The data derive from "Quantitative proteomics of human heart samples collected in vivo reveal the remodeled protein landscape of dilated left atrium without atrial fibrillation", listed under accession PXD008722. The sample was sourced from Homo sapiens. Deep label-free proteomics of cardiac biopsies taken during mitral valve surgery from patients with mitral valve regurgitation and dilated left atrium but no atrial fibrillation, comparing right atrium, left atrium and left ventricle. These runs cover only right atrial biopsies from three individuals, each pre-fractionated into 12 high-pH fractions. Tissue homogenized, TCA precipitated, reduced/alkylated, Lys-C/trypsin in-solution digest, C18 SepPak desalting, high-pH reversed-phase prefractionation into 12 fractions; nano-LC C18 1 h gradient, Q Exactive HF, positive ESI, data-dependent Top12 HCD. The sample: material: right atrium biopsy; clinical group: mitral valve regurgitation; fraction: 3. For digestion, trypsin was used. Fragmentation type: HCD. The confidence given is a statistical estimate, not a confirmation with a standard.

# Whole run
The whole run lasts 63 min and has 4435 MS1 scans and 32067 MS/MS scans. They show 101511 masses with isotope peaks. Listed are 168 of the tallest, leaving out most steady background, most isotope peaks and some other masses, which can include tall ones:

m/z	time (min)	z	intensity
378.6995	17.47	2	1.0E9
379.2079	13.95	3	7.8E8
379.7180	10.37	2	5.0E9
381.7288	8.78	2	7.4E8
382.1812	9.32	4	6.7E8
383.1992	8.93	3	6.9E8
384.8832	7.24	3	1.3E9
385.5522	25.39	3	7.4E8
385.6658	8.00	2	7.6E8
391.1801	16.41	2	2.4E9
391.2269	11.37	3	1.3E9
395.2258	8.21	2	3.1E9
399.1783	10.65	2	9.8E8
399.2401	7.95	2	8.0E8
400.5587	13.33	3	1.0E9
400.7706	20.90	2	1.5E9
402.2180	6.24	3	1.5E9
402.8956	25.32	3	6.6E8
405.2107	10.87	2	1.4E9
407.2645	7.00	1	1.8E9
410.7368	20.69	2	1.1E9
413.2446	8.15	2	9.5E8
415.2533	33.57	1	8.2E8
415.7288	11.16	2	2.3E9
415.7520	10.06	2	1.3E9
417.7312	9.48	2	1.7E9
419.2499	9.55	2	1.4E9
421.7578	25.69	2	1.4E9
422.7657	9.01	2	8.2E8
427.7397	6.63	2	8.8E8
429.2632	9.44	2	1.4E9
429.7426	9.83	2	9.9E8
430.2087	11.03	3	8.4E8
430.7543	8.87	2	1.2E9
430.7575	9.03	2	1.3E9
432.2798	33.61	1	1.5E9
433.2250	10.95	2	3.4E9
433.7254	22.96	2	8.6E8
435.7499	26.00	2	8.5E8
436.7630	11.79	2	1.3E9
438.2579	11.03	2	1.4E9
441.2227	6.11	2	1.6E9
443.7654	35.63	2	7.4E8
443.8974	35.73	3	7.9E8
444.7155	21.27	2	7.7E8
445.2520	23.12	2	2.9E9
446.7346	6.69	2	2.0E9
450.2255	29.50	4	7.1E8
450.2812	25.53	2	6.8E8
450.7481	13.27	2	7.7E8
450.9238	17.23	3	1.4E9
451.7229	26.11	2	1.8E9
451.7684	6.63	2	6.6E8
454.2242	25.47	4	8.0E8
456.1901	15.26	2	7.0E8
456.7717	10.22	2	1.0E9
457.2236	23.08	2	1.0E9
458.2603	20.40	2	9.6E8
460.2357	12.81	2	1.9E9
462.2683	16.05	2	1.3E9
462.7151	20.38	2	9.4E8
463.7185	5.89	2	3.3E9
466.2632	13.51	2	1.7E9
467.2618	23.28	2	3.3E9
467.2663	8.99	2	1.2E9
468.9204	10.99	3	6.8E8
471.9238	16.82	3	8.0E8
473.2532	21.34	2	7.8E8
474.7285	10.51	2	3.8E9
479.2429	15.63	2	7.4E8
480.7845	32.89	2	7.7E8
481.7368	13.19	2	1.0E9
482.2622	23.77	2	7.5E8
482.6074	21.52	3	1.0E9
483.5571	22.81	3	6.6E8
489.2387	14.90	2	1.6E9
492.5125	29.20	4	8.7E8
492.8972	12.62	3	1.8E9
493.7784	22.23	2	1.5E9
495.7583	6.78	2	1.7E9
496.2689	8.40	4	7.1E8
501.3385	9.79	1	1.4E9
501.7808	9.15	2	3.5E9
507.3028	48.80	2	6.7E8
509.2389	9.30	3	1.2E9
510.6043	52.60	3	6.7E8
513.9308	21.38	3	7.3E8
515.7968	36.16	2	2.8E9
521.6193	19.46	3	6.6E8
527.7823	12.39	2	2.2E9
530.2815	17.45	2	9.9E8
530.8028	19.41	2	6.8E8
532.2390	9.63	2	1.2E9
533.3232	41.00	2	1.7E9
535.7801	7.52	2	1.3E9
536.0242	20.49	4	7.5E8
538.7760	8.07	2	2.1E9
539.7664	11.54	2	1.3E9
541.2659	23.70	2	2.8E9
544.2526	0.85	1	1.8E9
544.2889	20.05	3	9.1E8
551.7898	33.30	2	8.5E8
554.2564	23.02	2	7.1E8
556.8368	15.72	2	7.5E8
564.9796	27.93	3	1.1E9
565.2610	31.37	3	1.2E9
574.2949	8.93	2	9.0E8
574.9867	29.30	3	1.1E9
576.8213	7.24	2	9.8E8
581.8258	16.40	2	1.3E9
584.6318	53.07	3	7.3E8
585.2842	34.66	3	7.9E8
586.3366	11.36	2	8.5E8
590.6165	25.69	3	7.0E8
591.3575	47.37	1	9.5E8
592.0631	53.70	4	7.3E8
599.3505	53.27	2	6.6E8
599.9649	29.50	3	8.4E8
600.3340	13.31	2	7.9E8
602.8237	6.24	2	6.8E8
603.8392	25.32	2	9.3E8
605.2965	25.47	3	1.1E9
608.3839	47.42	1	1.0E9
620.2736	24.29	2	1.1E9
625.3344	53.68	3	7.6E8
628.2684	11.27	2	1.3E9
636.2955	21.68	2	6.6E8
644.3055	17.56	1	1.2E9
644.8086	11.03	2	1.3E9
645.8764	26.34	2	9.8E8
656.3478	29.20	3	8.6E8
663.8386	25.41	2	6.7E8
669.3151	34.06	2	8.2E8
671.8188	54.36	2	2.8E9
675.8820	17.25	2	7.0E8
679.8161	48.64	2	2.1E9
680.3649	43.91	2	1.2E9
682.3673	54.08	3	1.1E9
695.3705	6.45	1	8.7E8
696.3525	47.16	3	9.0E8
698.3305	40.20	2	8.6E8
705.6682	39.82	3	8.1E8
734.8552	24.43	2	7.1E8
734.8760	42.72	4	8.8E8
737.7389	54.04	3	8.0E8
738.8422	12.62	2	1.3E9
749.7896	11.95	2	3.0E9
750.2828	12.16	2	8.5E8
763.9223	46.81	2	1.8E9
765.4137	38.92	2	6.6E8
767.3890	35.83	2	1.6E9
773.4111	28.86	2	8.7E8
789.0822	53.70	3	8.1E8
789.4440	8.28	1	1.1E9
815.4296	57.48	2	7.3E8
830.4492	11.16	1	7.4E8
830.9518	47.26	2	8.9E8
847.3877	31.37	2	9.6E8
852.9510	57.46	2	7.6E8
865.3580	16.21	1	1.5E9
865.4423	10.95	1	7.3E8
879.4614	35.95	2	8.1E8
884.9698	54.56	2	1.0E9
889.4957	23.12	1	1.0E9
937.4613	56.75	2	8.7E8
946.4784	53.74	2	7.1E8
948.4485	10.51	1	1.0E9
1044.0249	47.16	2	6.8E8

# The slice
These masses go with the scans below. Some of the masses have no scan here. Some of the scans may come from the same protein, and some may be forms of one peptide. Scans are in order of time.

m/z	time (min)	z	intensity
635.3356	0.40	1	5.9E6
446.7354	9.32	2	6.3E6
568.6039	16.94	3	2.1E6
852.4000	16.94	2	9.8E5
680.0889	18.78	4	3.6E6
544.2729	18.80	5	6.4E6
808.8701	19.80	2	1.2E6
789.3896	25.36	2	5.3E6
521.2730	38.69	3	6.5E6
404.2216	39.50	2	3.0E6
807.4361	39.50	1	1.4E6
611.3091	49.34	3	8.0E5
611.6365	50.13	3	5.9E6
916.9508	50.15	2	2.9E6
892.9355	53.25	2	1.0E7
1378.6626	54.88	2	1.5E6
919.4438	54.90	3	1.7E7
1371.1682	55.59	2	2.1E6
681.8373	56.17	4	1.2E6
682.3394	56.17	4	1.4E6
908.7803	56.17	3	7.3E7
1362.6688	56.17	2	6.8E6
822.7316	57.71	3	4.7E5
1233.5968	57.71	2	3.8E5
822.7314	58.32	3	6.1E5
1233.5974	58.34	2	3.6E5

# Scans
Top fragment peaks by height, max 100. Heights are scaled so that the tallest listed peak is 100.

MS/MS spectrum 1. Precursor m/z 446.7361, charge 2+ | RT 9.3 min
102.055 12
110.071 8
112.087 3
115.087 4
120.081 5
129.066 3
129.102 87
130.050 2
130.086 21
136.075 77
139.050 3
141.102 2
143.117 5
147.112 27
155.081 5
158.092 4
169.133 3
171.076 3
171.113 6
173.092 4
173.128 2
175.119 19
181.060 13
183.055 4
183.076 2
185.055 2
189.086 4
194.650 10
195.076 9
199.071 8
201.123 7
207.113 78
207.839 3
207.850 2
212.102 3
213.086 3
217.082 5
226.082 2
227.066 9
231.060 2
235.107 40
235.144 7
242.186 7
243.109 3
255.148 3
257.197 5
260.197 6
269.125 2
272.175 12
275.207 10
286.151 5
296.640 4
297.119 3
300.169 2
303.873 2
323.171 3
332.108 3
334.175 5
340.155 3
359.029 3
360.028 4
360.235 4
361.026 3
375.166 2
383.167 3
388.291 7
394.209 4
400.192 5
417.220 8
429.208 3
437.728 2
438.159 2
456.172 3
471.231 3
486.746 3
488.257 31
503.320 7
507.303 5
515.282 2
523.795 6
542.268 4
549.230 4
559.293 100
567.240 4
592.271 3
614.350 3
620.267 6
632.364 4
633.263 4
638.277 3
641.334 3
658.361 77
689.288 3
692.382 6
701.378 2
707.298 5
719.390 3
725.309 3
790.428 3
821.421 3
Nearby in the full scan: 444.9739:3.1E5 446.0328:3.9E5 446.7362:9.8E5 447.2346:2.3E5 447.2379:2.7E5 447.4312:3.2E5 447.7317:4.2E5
First choice: AYVAANQR 0.99
From: UPF0449 protein C19orf25 (C19orf25, Q9UFG5)
Fragment annotation: 112.087 is Imm-R-NH3, 136.075 is Imm-Y, 143.117 is int VA-CO, 158.092 is y1-NH3, 171.113 is int VA, 175.119 is y1, 207.113 is a2, 235.107 is b2, 243.109 is int NQ, 286.151 is y2-NH3, 334.175 is b3, 400.192 is y3-NH3, 417.220 is y3, 437.728 is prec-H2O^2, 471.231 is y4-NH3, 488.257 is y4, 542.268 is y5-NH3, 559.293 is y5, 641.334 is y6-NH3, 658.361 is y6, 821.421 is y7

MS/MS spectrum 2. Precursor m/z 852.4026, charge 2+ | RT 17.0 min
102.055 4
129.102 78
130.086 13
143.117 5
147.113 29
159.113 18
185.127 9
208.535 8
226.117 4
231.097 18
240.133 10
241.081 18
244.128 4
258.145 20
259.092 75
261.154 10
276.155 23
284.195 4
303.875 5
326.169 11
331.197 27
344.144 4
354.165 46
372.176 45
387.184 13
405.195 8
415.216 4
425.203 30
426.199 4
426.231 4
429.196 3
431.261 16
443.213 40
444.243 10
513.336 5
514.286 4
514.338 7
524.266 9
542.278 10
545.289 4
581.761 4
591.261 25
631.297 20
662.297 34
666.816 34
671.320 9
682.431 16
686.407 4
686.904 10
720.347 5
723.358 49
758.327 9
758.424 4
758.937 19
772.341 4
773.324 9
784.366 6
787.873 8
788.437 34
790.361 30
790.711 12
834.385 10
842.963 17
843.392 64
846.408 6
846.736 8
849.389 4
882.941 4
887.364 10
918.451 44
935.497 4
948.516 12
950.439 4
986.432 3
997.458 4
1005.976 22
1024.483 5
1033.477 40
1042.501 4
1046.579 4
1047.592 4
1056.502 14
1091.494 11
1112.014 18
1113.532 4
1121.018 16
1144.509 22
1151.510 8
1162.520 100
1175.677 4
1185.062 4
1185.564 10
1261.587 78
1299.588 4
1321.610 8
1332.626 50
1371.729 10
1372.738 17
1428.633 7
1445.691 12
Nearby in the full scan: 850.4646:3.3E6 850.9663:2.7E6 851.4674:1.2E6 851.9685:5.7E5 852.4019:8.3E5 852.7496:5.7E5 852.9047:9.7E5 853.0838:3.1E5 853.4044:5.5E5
First choice: EELAVEDKQAGEEEK 0.99
From: ATP-binding cassette sub-family F member 1 (ABCF1, Q8NE71)
Fragment annotation: 102.055 is a1, 129.102 is y1-H2O, 130.086 is y1-NH3, 147.113 is y1, 185.127 is int LA, 231.097 is a2, 241.081 is b2-H2O, 244.128 is int DK, 258.145 is y2-H2O, 259.092 is b2, 276.155 is y2, 284.195 is int LAV, 344.144 is int VED, 354.165 is b3-H2O, 372.176 is b3, 387.184 is y3-H2O, 405.195 is y3, 415.216 is a4, 425.203 is b4-H2O, 443.213 is b4, 514.286 is a5, 524.266 is b5-H2O, 542.278 is b5, 581.761 is y10^2, 591.261 is y5, 631.297 is y11^2, 662.297 is y6, 666.816 is y12^2, 671.320 is b6, 723.358 is y13^2, 772.341 is y7-H2O, 773.324 is y7-NH3, 787.873 is y14^2, 790.361 is y7, 843.392 is prec-H2O^2, 918.451 is y8, 1024.483 is b9-H2O, 1033.477 is y9, 1042.501 is b9, 1113.532 is b10, 1144.509 is y10-H2O, 1162.520 is y10, 1261.587 is y11, 1299.588 is b12, 1332.626 is y12, 1428.633 is b13, 1445.691 is y13

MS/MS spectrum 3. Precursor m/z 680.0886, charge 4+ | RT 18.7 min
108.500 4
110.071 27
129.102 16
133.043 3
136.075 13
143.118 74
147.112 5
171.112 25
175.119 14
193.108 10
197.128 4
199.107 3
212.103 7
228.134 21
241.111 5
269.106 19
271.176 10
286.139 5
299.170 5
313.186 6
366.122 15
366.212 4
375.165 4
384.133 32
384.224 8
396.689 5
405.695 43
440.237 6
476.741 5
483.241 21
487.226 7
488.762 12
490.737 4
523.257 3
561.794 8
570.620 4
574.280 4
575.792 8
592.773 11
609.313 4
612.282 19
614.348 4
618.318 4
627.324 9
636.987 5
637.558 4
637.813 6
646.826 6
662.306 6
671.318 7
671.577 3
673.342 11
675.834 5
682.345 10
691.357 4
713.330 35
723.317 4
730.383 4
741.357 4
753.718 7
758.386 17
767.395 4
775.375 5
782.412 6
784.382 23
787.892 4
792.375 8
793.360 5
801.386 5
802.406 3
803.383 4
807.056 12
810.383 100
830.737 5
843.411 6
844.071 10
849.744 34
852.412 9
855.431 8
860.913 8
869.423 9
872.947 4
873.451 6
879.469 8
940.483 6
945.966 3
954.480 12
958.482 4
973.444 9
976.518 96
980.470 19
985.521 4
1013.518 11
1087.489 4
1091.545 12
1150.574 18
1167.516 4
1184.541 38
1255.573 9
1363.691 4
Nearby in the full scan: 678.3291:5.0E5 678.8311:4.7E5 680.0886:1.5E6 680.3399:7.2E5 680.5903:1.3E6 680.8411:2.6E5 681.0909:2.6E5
First choice: GLGAC[Carbamidomethyl]TSRPIHPSKAPNYPTEGNHR 0.99
From: NIF3-like protein 1 (NIF3L1, Q9GZT8)
Fragment annotation: 110.071 is Imm-H, 133.043 is Imm-C(cam), 136.075 is Imm-Y, 143.118 is a2, 171.112 is b2, 175.119 is y1, 199.107 is int PT, 212.103 is int PN, 228.134 is b3, 271.176 is a4, 299.170 is b4, 313.186 is int PSK, 375.165 is int PNY, 384.224 is int PSKA, 396.689 is y7-H2O^2, 405.695 is y7^2, 483.241 is y4, 487.226 is y8^2, 523.257 is y14^3, 575.792 is b11^2, 592.773 is y10^2, 612.282 is y5, 637.558 is y23^4, 637.813 is y23^4+i, 675.834 is prec-NH3^4, 713.330 is y6, 753.718 is y20^3, 767.395 is b15^2, 775.375 is y14-H2O^2, 784.382 is y14^2, 792.375 is y7-H2O, 793.360 is y7-NH3, 803.383 is b8, 807.056 is y21^3, 810.383 is y7, 830.737 is y22^3, 849.744 is y23^3, 872.947 is b17^2, 873.451 is b17^2+i, 945.966 is b18-NH3^2, 954.480 is b18^2, 973.444 is y8, 985.521 is a10, 1013.518 is b10, 1087.489 is y9, 1150.574 is b11, 1167.516 is y10-NH3, 1184.541 is y10, 1255.573 is y11

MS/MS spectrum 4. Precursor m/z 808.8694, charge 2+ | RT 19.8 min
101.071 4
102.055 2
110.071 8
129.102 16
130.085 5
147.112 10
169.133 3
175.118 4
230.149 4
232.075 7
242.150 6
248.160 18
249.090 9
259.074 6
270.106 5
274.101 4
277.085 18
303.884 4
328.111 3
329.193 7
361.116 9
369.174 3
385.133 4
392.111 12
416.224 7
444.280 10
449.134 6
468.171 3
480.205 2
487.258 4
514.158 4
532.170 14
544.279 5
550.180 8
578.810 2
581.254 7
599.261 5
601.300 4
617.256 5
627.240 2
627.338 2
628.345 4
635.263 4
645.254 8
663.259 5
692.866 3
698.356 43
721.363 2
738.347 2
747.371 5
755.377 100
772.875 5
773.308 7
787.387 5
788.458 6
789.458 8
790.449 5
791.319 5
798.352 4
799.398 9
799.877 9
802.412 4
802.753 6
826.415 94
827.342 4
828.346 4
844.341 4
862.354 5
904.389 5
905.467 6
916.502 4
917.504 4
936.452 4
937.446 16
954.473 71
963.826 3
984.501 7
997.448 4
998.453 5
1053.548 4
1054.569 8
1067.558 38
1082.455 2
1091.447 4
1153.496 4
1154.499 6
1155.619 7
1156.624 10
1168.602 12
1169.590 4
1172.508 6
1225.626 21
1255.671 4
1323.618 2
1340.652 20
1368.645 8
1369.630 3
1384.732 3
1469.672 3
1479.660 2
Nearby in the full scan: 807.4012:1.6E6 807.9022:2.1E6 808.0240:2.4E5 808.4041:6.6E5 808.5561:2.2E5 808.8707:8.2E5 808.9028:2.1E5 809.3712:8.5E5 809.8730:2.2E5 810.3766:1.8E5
First choice: M[Oxidation]EDGTLQAGPGGASGPR 0.99
From: DNA polymerase subunit gamma-1 (POLG, P54098)
Fragment annotation: 101.071 is Imm-Q, 102.055 is Imm-E, 175.118 is y1, 242.150 is int LQ, 249.090 is a2, 259.074 is b2-H2O, 274.101 is int DGT, 277.085 is b2, 328.111 is b3-CH4SO, 329.193 is y3, 385.133 is b4-CH4SO, 392.111 is b3, 416.224 is y4, 449.134 is b4, 487.258 is y5, 532.170 is b5-H2O, 544.279 is y6, 550.180 is b5, 599.261 is b6-CH4SO, 601.300 is y7, 645.254 is b6-H2O, 663.259 is b6, 698.356 is y8, 738.347 is y9-NH3, 755.377 is y9, 773.308 is b7-H2O, 791.319 is b7, 826.415 is y10, 844.341 is b8-H2O, 862.354 is b8, 937.446 is y11-NH3, 954.473 is y11, 1067.558 is y12, 1168.602 is y13, 1225.626 is y14, 1323.618 is y15-NH3, 1340.652 is y15

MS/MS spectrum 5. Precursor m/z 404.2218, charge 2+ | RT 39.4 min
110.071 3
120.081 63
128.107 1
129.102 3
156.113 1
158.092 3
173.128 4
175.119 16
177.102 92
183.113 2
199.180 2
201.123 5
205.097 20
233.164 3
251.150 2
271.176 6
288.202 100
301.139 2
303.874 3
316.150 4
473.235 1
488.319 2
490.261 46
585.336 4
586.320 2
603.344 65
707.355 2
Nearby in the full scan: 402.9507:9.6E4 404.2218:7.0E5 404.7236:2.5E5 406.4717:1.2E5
First choice: GFLSDLR 0.90
From: NIF3-like protein 1 (NIF3L1, Q9GZT8)
Fragment annotation: 120.081 is Imm-F, 158.092 is y1-NH3, 173.128 is int LS-CO, 175.119 is y1, 177.102 is a2, 183.113 is int LS-H2O, 201.123 is int LS, 205.097 is b2, 271.176 is y2-NH3, 288.202 is y2, 316.150 is int LSD, 473.235 is y4-NH3, 490.261 is y4, 585.336 is y5-H2O, 586.320 is y5-NH3, 603.344 is y5

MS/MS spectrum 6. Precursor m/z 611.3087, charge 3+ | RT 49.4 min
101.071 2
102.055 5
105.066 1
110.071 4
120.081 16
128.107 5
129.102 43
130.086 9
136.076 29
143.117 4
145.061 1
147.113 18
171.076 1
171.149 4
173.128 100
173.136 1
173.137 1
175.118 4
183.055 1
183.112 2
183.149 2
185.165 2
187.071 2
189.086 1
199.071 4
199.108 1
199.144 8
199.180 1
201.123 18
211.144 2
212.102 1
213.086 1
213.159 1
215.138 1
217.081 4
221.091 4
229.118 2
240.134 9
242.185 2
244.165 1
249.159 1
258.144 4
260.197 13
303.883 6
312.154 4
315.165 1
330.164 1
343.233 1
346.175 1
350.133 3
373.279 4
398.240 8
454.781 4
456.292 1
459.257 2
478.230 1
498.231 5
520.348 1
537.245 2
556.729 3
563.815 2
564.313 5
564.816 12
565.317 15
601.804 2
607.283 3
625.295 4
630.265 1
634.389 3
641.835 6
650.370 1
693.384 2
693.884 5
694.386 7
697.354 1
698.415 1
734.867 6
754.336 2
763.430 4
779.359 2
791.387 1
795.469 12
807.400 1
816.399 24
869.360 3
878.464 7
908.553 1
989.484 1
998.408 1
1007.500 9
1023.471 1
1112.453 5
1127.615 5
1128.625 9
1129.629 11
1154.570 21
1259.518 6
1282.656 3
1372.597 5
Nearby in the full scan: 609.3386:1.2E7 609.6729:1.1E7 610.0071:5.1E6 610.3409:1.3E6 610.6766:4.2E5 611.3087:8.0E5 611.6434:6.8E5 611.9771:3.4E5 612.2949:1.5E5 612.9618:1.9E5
First choice: SIYGEKFEDENFILK 0.99
From: Peptidyl-prolyl cis-trans isomerase A (PPIA, P62937)
Fragment annotation: 102.055 is Imm-E, 120.081 is Imm-F, 129.102 is y1-H2O, 130.086 is y1-NH3, 136.076 is Imm-Y, 147.113 is y1, 173.128 is a2, 183.112 is b2-H2O, 187.071 is int GE, 201.123 is b2, 221.091 is int YG, 240.134 is int EK-H2O, 242.185 is y2-H2O, 258.144 is int EK, 260.197 is y2, 315.165 is int GEK, 346.175 is b3-H2O, 350.133 is int YGE, 373.279 is y3, 478.230 is int YGEK, 520.348 is y4, 634.389 is y5, 641.835 is y10^2, 697.354 is y11-H2O^2, 734.867 is y12^2, 763.430 is y6, 807.400 is b7-H2O, 816.399 is y13^2, 878.464 is y7, 989.484 is y8-H2O, 1007.500 is y8, 1154.570 is y9, 1282.656 is y10

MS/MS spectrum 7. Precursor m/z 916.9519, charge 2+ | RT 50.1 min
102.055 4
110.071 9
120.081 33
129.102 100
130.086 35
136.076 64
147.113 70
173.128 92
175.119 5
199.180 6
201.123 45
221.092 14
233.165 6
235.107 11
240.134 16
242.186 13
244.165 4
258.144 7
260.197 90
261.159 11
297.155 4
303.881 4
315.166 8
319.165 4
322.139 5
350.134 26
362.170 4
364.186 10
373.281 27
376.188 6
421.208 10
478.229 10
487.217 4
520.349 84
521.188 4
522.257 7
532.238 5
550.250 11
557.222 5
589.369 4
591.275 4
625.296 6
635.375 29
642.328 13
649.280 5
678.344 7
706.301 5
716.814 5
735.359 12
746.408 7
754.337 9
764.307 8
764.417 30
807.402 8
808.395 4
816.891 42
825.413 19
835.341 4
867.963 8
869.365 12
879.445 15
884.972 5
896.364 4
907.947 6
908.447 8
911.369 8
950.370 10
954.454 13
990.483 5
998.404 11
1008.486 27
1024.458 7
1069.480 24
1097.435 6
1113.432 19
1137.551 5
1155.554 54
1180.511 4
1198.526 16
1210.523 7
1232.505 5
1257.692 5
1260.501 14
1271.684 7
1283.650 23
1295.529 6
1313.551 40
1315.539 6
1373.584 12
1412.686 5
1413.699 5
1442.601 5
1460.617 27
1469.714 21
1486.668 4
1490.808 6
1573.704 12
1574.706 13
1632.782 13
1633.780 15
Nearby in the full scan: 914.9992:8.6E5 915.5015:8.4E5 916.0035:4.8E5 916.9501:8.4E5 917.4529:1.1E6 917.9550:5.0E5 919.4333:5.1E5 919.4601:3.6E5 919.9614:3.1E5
Against scan 6, this peptide measures about 0.98 Da heavier. The peaks in common include that scan's b2, y1, y2, y3 and y4. Moved by the same mass: scan 6's y5 to 635.375, y6 to 764.417, y7 to 879.445, y8 to 1008.486, y9 to 1155.554.
First choice: SIYGEKFEDEN[Deamidated]FILK 0.99
From: Peptidyl-prolyl cis-trans isomerase A (PPIA, P62937)
Fragment annotation: 102.055 is Imm-E, 120.081 is Imm-F, 129.102 is y1-H2O, 130.086 is y1-NH3, 136.076 is Imm-Y, 147.113 is y1, 173.128 is a2, 201.123 is b2, 221.092 is int YG, 233.165 is int FI-CO, 240.134 is int EK-H2O, 242.186 is y2-H2O, 258.144 is int EK, 260.197 is y2, 261.159 is int FI, 297.155 is int GEK-H2O, 315.166 is int GEK, 350.134 is int YGE, 364.186 is b3, 373.281 is y3, 376.188 is int N[Deamidated]FI, 421.208 is b4, 478.229 is int YGEK, 520.349 is y4, 521.188 is int FEDE, 522.257 is a5, 532.238 is b5-H2O, 550.250 is b5, 635.375 is y5, 642.328 is y10^2, 678.344 is b6, 735.359 is y12^2, 746.408 is y6-H2O, 764.417 is y6, 807.402 is b7-H2O, 816.891 is y13^2, 825.413 is b7, 879.445 is y7, 907.947 is prec-H2O^2, 908.447 is prec-H2O^2+i, 954.454 is b8, 990.483 is y8-H2O, 1008.486 is y8, 1069.480 is b9, 1137.551 is y9-H2O, 1155.554 is y9, 1180.511 is b10-H2O, 1198.526 is b10, 1283.650 is y10, 1295.529 is b11-H2O, 1313.551 is b11, 1412.686 is y11, 1413.699 is y11+i, 1442.601 is b12-H2O, 1460.617 is b12, 1469.714 is y12, 1573.704 is b13, 1574.706 is b13+i, 1632.782 is y13, 1633.780 is y13+i

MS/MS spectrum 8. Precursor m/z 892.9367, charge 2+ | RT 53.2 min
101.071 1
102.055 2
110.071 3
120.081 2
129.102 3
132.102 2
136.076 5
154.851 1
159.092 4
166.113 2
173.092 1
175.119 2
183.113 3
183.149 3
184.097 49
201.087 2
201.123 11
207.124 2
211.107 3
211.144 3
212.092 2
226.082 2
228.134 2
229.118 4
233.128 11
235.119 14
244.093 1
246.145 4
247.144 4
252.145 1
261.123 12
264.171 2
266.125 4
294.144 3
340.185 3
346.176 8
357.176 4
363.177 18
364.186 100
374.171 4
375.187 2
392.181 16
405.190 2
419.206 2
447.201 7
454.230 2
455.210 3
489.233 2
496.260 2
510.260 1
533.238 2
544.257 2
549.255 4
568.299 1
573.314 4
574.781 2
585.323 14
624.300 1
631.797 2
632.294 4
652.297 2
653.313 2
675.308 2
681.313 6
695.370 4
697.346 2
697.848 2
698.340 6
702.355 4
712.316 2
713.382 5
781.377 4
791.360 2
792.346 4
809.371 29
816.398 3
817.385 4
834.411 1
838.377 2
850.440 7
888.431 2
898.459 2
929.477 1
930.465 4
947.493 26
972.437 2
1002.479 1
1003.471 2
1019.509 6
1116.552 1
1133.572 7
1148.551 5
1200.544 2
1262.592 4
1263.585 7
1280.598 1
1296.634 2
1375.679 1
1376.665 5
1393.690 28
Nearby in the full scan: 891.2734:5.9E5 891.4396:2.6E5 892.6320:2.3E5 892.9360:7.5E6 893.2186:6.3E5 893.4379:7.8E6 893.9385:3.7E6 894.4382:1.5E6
First choice: K[Succinyl]YPYWPHQPIENL 0.90
From: ATP synthase peripheral stalk subunit d, mitochondrial (ATP5PD, O75947)
Fragment annotation: 101.071 is Imm-Q, 102.055 is Imm-E, 110.071 is Imm-H, 132.102 is y1, 136.076 is Imm-Y, 159.092 is Imm-W, 183.149 is int PI-CO, 201.123 is a1, 207.124 is int PH-CO, 211.144 is int PI, 226.082 is int EN-H2O, 228.134 is y2-H2O, 229.118 is y2-NH3, 233.128 is int YP-CO, 235.119 is int PH, 244.093 is int EN, 246.145 is y2, 261.123 is int YP, 266.125 is int HQ, 340.185 is int PIE, 357.176 is y3-H2O, 363.177 is int PHQ, 364.186 is a2, 374.171 is b2-H2O, 375.187 is y3, 392.181 is b2, 447.201 is int PYW, 454.230 is int PIEN, 489.233 is b3, 544.257 is int PYWP, 549.255 is int WPHQ, 568.299 is y5-NH3, 573.314 is int PHQPI, 585.323 is y5, 624.300 is a4, 652.297 is b4, 681.313 is int PYWPH, 695.370 is y6-H2O, 697.346 is y11^2, 697.848 is y11^2+i, 702.355 is int PHQPIE, 713.382 is y6, 809.371 is int PYWPHQ, 838.377 is b5, 850.440 is y7, 929.477 is y8-H2O, 930.465 is y8-NH3, 947.493 is y8, 1116.552 is y9-NH3, 1133.572 is y9, 1200.544 is b8, 1296.634 is y10, 1375.679 is y11-H2O, 1376.665 is y11-NH3, 1393.690 is y11

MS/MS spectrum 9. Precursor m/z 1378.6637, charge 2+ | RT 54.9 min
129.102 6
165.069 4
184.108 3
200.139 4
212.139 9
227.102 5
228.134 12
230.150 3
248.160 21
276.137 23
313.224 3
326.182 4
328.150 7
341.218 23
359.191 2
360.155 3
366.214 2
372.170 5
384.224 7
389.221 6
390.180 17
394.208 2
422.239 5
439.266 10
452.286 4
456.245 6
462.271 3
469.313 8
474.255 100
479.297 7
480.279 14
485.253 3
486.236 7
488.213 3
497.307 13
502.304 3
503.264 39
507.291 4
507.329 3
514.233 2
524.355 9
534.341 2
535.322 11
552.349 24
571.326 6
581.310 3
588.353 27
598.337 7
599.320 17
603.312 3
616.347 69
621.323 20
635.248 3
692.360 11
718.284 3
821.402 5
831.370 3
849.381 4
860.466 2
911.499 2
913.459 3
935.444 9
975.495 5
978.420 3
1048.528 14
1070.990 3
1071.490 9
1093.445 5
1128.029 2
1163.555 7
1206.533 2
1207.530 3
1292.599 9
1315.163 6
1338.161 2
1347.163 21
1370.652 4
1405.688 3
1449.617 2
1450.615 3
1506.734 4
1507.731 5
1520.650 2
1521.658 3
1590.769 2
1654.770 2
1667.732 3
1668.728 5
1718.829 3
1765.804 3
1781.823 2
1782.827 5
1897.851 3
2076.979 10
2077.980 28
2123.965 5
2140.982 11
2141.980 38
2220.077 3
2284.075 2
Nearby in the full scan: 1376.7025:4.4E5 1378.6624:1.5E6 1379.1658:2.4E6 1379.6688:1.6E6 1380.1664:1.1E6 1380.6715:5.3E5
First choice: M[Oxidation]KNLIPFDQM[Oxidation]TIEDLNEAFPETK 0.99
From: ATP synthase peripheral stalk subunit d, mitochondrial (ATP5PD, O75947)
Fragment annotation: 129.102 is y1-H2O, 200.139 is int NL-CO, 212.139 is b2-CH4SO, 227.102 is int PE, 228.134 is int NL, 230.150 is y2-H2O, 248.160 is y2, 276.137 is b2, 326.182 is b3-CH4SO, 328.150 is int PET, 341.218 is int NLI, 359.191 is y3-H2O, 360.155 is int PFD, 372.170 is b3-H2O, 390.180 is b3, 439.266 is b4-CH4SO, 456.245 is y4-H2O, 469.313 is int KNLI, 474.255 is y4, 485.253 is b4-H2O, 486.236 is b4-NH3, 488.213 is int PFDQ, 503.264 is b4, 552.349 is b5-CH4SO, 588.353 is a5, 598.337 is b5-H2O, 599.320 is b5-NH3, 603.312 is y5-H2O, 616.347 is b5, 621.323 is y5, 635.248 is int PFDQM[Oxidation], 692.360 is y6, 821.402 is y7, 860.466 is b7, 911.499 is b8-CH4SO, 935.444 is y8, 975.495 is b8, 1048.528 is y9, 1070.990 is y18^2, 1163.555 is y10, 1292.599 is y11, 1405.688 is y12, 1506.734 is y13, 1507.731 is y13+i, 1781.823 is y15, 1782.827 is y15+i, 2076.979 is y18-CH4SO, 2140.982 is y18

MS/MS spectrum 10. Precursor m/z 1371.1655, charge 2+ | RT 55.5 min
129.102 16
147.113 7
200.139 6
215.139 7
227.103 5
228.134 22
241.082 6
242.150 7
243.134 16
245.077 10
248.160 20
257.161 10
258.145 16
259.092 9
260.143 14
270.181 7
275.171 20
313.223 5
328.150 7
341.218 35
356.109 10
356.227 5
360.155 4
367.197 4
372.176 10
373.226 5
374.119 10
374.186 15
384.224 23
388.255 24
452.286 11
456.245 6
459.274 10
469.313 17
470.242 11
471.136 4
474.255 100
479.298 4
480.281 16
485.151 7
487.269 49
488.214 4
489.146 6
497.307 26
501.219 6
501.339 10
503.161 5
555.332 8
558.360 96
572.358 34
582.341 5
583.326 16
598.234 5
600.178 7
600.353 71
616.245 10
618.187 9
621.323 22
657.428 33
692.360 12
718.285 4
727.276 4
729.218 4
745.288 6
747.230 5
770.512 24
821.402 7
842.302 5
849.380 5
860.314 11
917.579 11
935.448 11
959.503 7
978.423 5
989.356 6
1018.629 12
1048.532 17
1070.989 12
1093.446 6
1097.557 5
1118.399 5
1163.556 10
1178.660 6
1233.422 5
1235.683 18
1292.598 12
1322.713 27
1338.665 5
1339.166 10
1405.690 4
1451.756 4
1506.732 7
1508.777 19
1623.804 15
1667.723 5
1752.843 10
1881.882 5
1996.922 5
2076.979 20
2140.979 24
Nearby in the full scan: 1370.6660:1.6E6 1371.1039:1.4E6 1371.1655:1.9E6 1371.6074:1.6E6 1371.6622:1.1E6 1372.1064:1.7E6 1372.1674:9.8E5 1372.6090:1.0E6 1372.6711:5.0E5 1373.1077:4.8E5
First choice: MKNLIPFDQM[Oxidation]TIEDLNEAFPETK as its M+1 isotope 0.99
From: ATP synthase peripheral stalk subunit d, mitochondrial (ATP5PD, O75947)
Fragment annotation: 129.102 is y1-H2O, 147.113 is y1, 248.160 is y2, 260.143 is b2, 328.150 is int PET, 341.218 is int NLI, 356.227 is int KNL, 360.155 is int PFD, 374.186 is b3, 456.245 is y4-H2O, 459.274 is a4, 469.313 is int KNLI, 470.242 is b4-NH3, 474.255 is y4, 487.269 is b4, 488.214 is int PFDQ, 572.358 is a5, 582.341 is b5-H2O, 583.326 is b5-NH3, 600.353 is b5, 621.323 is y5, 692.360 is y6, 821.402 is y7, 935.448 is y8, 959.503 is b8, 1048.532 is y9, 1070.989 is y18^2, 1163.556 is y10, 1292.598 is y11, 1338.665 is prec-CH4SO^2, 1339.166 is prec-CH4SO^2+i, 1405.690 is y12, 1506.732 is y13, 2076.979 is y18-CH4SO, 2140.979 is y18

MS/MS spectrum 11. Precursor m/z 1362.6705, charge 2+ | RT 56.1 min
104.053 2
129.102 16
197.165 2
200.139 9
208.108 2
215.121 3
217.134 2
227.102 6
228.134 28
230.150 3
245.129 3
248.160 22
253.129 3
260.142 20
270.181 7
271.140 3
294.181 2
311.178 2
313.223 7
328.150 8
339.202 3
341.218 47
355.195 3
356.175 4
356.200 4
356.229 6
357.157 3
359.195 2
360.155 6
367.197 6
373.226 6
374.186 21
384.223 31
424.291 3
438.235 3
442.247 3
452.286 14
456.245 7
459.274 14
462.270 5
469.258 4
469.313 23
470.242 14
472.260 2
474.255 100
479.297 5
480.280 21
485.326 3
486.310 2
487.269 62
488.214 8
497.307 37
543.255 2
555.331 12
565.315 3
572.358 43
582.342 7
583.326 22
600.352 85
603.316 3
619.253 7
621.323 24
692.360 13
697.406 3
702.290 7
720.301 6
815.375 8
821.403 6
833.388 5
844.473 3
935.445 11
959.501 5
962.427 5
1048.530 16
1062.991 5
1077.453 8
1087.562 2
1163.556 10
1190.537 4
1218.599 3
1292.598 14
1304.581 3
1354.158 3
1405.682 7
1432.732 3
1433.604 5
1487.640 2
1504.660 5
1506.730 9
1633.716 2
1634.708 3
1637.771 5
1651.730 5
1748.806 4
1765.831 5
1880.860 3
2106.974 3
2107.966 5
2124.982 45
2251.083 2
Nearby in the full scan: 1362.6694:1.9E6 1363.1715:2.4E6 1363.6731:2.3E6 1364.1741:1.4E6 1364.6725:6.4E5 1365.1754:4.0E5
Compared with scan 9, the neutral mass is about 31.99 Da lighter. Recurring here: scan 9's y6, y7, y8, y9, y10, y11, y12 and y13.
First choice: MKNLIPFDQMTIEDLNEAFPETK 0.99
From: ATP synthase peripheral stalk subunit d, mitochondrial (ATP5PD, O75947)
Fragment annotation: 104.053 is Imm-M, 129.102 is y1-H2O, 200.139 is int NL-CO, 217.134 is int PF-CO, 227.102 is int PE, 228.134 is int NL, 230.150 is y2-H2O, 245.129 is int PF, 248.160 is y2, 260.142 is b2, 328.150 is int PET, 341.218 is int NLI, 356.175 is b3-H2O, 356.229 is int KNL, 357.157 is b3-NH3, 359.195 is y3-H2O, 360.155 is int PFD, 374.186 is b3, 456.245 is y4-H2O, 459.274 is a4, 469.258 is b4-H2O, 469.313 is int KNLI, 470.242 is b4-NH3, 474.255 is y4, 487.269 is b4, 488.214 is int PFDQ, 572.358 is a5, 582.342 is b5-H2O, 583.326 is b5-NH3, 600.352 is b5, 603.316 is y5-H2O, 619.253 is int PFDQM, 621.323 is y5, 692.360 is y6, 697.406 is b6, 720.301 is int PFDQMT, 821.403 is y7, 844.473 is b7, 935.445 is y8, 959.501 is b8, 1048.530 is y9, 1062.991 is y18^2, 1087.562 is b9, 1163.556 is y10, 1218.599 is b10, 1292.598 is y11, 1354.158 is prec-NH3^2, 1405.682 is y12, 1432.732 is b12, 1506.730 is y13, 1637.771 is y14, 1748.806 is y15-NH3, 1765.831 is y15, 1880.860 is y16, 2106.974 is y18-H2O, 2107.966 is y18-NH3, 2124.982 is y18, 2251.083 is b19

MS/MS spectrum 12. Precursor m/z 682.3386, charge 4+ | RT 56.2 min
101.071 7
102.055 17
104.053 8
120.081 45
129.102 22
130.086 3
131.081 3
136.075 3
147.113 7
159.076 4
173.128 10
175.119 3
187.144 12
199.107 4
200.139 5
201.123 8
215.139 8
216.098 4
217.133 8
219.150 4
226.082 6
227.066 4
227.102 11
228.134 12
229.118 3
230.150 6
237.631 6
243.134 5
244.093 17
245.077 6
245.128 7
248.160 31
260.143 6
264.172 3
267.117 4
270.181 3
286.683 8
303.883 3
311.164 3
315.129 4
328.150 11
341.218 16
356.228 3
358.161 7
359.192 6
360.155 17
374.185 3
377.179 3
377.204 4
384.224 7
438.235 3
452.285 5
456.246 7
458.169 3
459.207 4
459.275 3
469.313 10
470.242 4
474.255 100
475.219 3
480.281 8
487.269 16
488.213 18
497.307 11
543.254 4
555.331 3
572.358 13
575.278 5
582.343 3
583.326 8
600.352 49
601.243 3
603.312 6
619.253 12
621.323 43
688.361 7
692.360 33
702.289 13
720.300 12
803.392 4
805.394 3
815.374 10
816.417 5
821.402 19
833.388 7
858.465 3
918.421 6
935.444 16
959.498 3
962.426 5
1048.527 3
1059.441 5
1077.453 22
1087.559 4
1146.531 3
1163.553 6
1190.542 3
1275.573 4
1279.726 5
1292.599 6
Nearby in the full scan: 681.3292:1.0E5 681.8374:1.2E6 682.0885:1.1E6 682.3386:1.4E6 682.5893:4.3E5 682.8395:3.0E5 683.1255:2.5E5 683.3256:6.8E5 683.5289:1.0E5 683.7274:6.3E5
First choice: MKNLIPFDQMTIEDLNEAFPETK as its M+2 isotope 0.99
From: ATP synthase peripheral stalk subunit d, mitochondrial (ATP5PD, O75947)
Fragment annotation: 101.071 is Imm-Q, 102.055 is Imm-E, 104.053 is Imm-M, 120.081 is Imm-F, 129.102 is y1-H2O, 130.086 is y1-NH3, 147.113 is y1, 187.144 is int TI-CO, 199.107 is int PE-CO, 200.139 is int NL-CO, 215.139 is int TI, 216.098 is int DQ-CO, 217.133 is int PF-CO, 227.066 is int ED-H2O, 227.102 is int PE, 228.134 is int NL, 229.118 is y4-NH3^2, 230.150 is y2-H2O, 237.631 is y4^2, 243.134 is int IE, 244.093 is int DQ, 245.077 is int ED, 245.128 is int PF, 248.160 is y2, 260.143 is b2, 311.164 is y5^2, 315.129 is int NEA, 328.150 is int PET, 341.218 is int NLI, 356.228 is int KNL, 358.161 is int IED, 359.192 is y3-H2O, 360.155 is int PFD, 374.185 is b3, 377.204 is y3, 456.246 is y4-H2O, 459.207 is int TIED, 459.275 is a4, 469.313 is int KNLI, 470.242 is b4-NH3, 474.255 is y4, 475.219 is int MTIE, 487.269 is b4, 488.213 is int PFDQ, 572.358 is a5, 582.343 is b5-H2O, 583.326 is b5-NH3, 600.352 is b5, 603.312 is y5-H2O, 619.253 is int PFDQM, 621.323 is y5, 692.360 is y6, 720.300 is int PFDQMT, 803.392 is y7-H2O, 821.402 is y7, 918.421 is y8-NH3, 935.444 is y8, 959.498 is b8, 1048.527 is y9, 1087.559 is b9, 1146.531 is y10-NH3, 1163.553 is y10, 1275.573 is y11-NH3, 1292.599 is y11

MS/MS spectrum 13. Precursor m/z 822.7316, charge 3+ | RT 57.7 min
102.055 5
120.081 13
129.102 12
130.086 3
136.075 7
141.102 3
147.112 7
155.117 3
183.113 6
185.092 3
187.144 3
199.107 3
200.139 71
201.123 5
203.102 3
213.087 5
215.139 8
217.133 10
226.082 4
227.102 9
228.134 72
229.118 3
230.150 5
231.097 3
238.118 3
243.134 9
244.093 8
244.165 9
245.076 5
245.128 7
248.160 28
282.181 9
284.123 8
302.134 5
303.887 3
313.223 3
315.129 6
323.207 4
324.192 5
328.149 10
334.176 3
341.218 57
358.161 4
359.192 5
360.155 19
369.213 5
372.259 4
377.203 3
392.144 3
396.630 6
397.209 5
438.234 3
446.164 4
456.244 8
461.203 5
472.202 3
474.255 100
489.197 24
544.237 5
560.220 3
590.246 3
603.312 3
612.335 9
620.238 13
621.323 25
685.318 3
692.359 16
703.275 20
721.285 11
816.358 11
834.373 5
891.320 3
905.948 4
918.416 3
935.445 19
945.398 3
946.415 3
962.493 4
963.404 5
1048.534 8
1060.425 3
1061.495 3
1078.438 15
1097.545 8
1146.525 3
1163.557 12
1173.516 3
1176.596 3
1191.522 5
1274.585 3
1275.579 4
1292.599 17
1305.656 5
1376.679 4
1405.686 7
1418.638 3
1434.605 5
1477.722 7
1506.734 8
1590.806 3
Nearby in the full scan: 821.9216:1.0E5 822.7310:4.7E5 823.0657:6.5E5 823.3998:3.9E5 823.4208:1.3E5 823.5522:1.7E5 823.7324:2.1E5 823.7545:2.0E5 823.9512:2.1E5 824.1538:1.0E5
Relative to scan 11, this peptide measures about 258.15 Da lighter. Shared peaks include scan 11's y5, y6, y8, y9, y10, y11, y12 and y13.
First choice: NLIPFDQ[Deamidated]MTIEDLNEAFPETK 0.90; NLIPFDQMTIEDLNEAFPETK as its M+1 isotope 0.05
Deamidation and a 13C precursor both add about 1 Da.
From: ATP synthase peripheral stalk subunit d, mitochondrial (ATP5PD, O75947)
Fragment annotation (best match): 102.055 is Imm-E, 120.081 is Imm-F, 129.102 is y1-H2O, 130.086 is y1-NH3, 147.112 is y1, 187.144 is int TI-CO, 199.107 is int PE-CO, 200.139 is a2, 203.102 is int ET-CO, 213.087 is int ET-H2O, 215.139 is int TI, 217.133 is int PF-CO, 226.082 is int NE-H2O, 227.102 is int PE, 228.134 is b2, 229.118 is y4-NH3^2, 230.150 is y2-H2O, 231.097 is int ET, 243.134 is int IE, 244.093 is int NE, 245.076 is int DQ[Deamidated], 245.128 is int PF, 248.160 is y2, 313.223 is a3, 315.129 is int NEA, 323.207 is b3-H2O, 324.192 is b3-NH3, 328.149 is int PET, 341.218 is b3, 358.161 is int IED, 359.192 is y3-H2O, 360.155 is int PFD, 377.203 is y3, 392.144 is int FDQ[Deamidated], 456.244 is y4-H2O, 472.202 is int EDLN, 474.255 is y4, 489.197 is int PFDQ[Deamidated], 603.312 is y5-H2O, 620.238 is int PFDQ[Deamidated]M, 621.323 is y5, 692.359 is y6, 721.285 is int PFDQ[Deamidated]MT, 918.416 is y8-NH3, 935.445 is y8, 1048.534 is y9, 1061.495 is b9, 1146.525 is y10-NH3, 1163.557 is y10, 1274.585 is y11-H2O, 1275.579 is y11-NH3, 1292.599 is y11, 1405.686 is y12, 1418.638 is b12, 1506.734 is y13

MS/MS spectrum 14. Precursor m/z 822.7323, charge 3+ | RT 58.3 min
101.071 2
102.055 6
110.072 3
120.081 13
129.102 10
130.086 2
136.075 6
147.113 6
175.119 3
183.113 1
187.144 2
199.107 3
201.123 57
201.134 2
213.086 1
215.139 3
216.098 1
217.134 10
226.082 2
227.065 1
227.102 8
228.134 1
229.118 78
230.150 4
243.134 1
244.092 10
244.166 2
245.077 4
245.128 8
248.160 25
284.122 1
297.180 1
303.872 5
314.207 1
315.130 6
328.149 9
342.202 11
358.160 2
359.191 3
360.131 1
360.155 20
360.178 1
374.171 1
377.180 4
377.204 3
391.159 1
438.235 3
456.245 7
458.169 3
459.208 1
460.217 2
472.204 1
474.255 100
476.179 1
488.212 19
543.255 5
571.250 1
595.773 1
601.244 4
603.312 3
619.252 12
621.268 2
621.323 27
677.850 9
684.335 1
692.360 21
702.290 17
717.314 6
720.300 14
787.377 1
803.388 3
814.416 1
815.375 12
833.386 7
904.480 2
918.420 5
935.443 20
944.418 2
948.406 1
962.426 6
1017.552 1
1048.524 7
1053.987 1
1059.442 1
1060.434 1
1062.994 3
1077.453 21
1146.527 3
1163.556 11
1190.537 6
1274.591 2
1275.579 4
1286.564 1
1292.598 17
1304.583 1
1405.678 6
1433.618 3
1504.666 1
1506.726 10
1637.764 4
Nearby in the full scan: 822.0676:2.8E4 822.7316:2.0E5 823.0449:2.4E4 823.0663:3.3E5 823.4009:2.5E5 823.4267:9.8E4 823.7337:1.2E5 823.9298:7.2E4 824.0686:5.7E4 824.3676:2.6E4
The same precursor as scan 13. A modification may sit on another residue here, which would move the fragments between the two sites. Recurring here: scan 13's y5, y6, y8, y9, y10, y11, y12 and y13.
First choice: N[Deamidated]LIPFDQMTIEDLNEAFPETK 0.95
From: ATP synthase peripheral stalk subunit d, mitochondrial (ATP5PD, O75947)
Fragment annotation: 101.071 is Imm-Q, 102.055 is Imm-E, 120.081 is Imm-F, 129.102 is y1-H2O, 130.086 is y1-NH3, 147.113 is y1, 187.144 is int TI-CO, 199.107 is int PE-CO, 201.123 is a2, 215.139 is int TI, 216.098 is int DQ-CO, 217.134 is int PF-CO, 227.065 is int ED-H2O, 227.102 is int PE, 228.134 is int LN, 229.118 is b2, 230.150 is y2-H2O, 243.134 is int IE, 244.092 is int DQ, 245.077 is int ED, 245.128 is int PF, 248.160 is y2, 314.207 is a3, 315.130 is int NEA, 328.149 is int PET, 342.202 is b3, 358.160 is int IED, 359.191 is y3-H2O, 360.155 is int PFD, 360.178 is y3-NH3, 374.171 is int FPE, 377.204 is y3, 391.159 is int FDQ, 456.245 is y4-H2O, 459.208 is int TIED, 472.204 is int EDLN, 474.255 is y4, 476.179 is int DQMT, 488.212 is int PFDQ, 603.312 is y5-H2O, 619.252 is int PFDQM, 621.323 is y5, 692.360 is y6, 720.300 is int PFDQMT, 803.388 is y7-H2O, 918.420 is y8-NH3, 935.443 is y8, 1048.524 is y9, 1053.987 is y18-H2O^2, 1062.994 is y18^2, 1146.527 is y10-NH3, 1163.556 is y10, 1274.591 is y11-H2O, 1275.579 is y11-NH3, 1292.598 is y11, 1405.678 is y12, 1506.726 is y13, 1637.764 is y14

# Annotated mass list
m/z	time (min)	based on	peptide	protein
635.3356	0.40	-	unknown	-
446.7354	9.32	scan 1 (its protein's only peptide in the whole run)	AYVAANQR	C19orf25 (rests on one peptide)
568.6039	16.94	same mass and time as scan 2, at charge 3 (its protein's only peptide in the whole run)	EELAVEDKQAGEEEK	ABCF1 (rests on one peptide)
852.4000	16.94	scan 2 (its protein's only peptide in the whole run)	EELAVEDKQAGEEEK	ABCF1 (rests on one peptide)
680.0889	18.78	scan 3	GLGAC[Carbamidomethyl]TSRPIHPSKAPNYPTEGNHR	NIF3L1
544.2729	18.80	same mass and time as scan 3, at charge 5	GLGAC[Carbamidomethyl]TSRPIHPSKAPNYPTEGNHR	NIF3L1
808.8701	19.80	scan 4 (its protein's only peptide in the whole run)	M[Oxidation]EDGTLQAGPGGASGPR	POLG (rests on one peptide)
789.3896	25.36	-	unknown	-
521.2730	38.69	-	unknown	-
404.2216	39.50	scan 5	GFLSDLR	NIF3L1
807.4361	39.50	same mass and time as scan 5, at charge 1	GFLSDLR	NIF3L1
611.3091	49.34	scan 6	SIYGEKFEDENFILK	PPIA
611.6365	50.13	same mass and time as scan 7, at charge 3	SIYGEKFEDEN[Deamidated]FILK	PPIA
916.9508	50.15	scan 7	SIYGEKFEDEN[Deamidated]FILK	PPIA
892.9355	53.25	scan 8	K[Succinyl]YPYWPHQPIENL	ATP5PD
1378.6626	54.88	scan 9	M[Oxidation]KNLIPFDQM[Oxidation]TIEDLNEAFPETK	ATP5PD
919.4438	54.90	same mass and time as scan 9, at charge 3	M[Oxidation]KNLIPFDQM[Oxidation]TIEDLNEAFPETK	ATP5PD
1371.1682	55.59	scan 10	MKNLIPFDQM[Oxidation]TIEDLNEAFPETK as its M+1 isotope	ATP5PD
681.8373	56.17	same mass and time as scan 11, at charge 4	MKNLIPFDQMTIEDLNEAFPETK	ATP5PD
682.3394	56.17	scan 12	MKNLIPFDQMTIEDLNEAFPETK as its M+2 isotope	ATP5PD
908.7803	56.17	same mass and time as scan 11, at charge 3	MKNLIPFDQMTIEDLNEAFPETK	ATP5PD
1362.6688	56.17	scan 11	MKNLIPFDQMTIEDLNEAFPETK	ATP5PD
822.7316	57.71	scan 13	NLIPFDQ[Deamidated]MTIEDLNEAFPETK	ATP5PD
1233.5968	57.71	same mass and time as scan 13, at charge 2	NLIPFDQ[Deamidated]MTIEDLNEAFPETK	ATP5PD
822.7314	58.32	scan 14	N[Deamidated]LIPFDQMTIEDLNEAFPETK	ATP5PD
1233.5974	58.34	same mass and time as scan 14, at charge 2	N[Deamidated]LIPFDQMTIEDLNEAFPETK	ATP5PD

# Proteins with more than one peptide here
- Scans 3 and 5: 2 peptides of NIF3-like protein 1 (NIF3L1, Q9GZT8). These scans cover residues 144-168 and 345-351 of its 377 residues.
- Scans 8, 9, 10, 11, 12, 13 and 14: 3 peptides of ATP synthase peripheral stalk subunit d, mitochondrial (ATP5PD, O75947). These scans cover residues 122-144 and 149-161 of its 161 residues.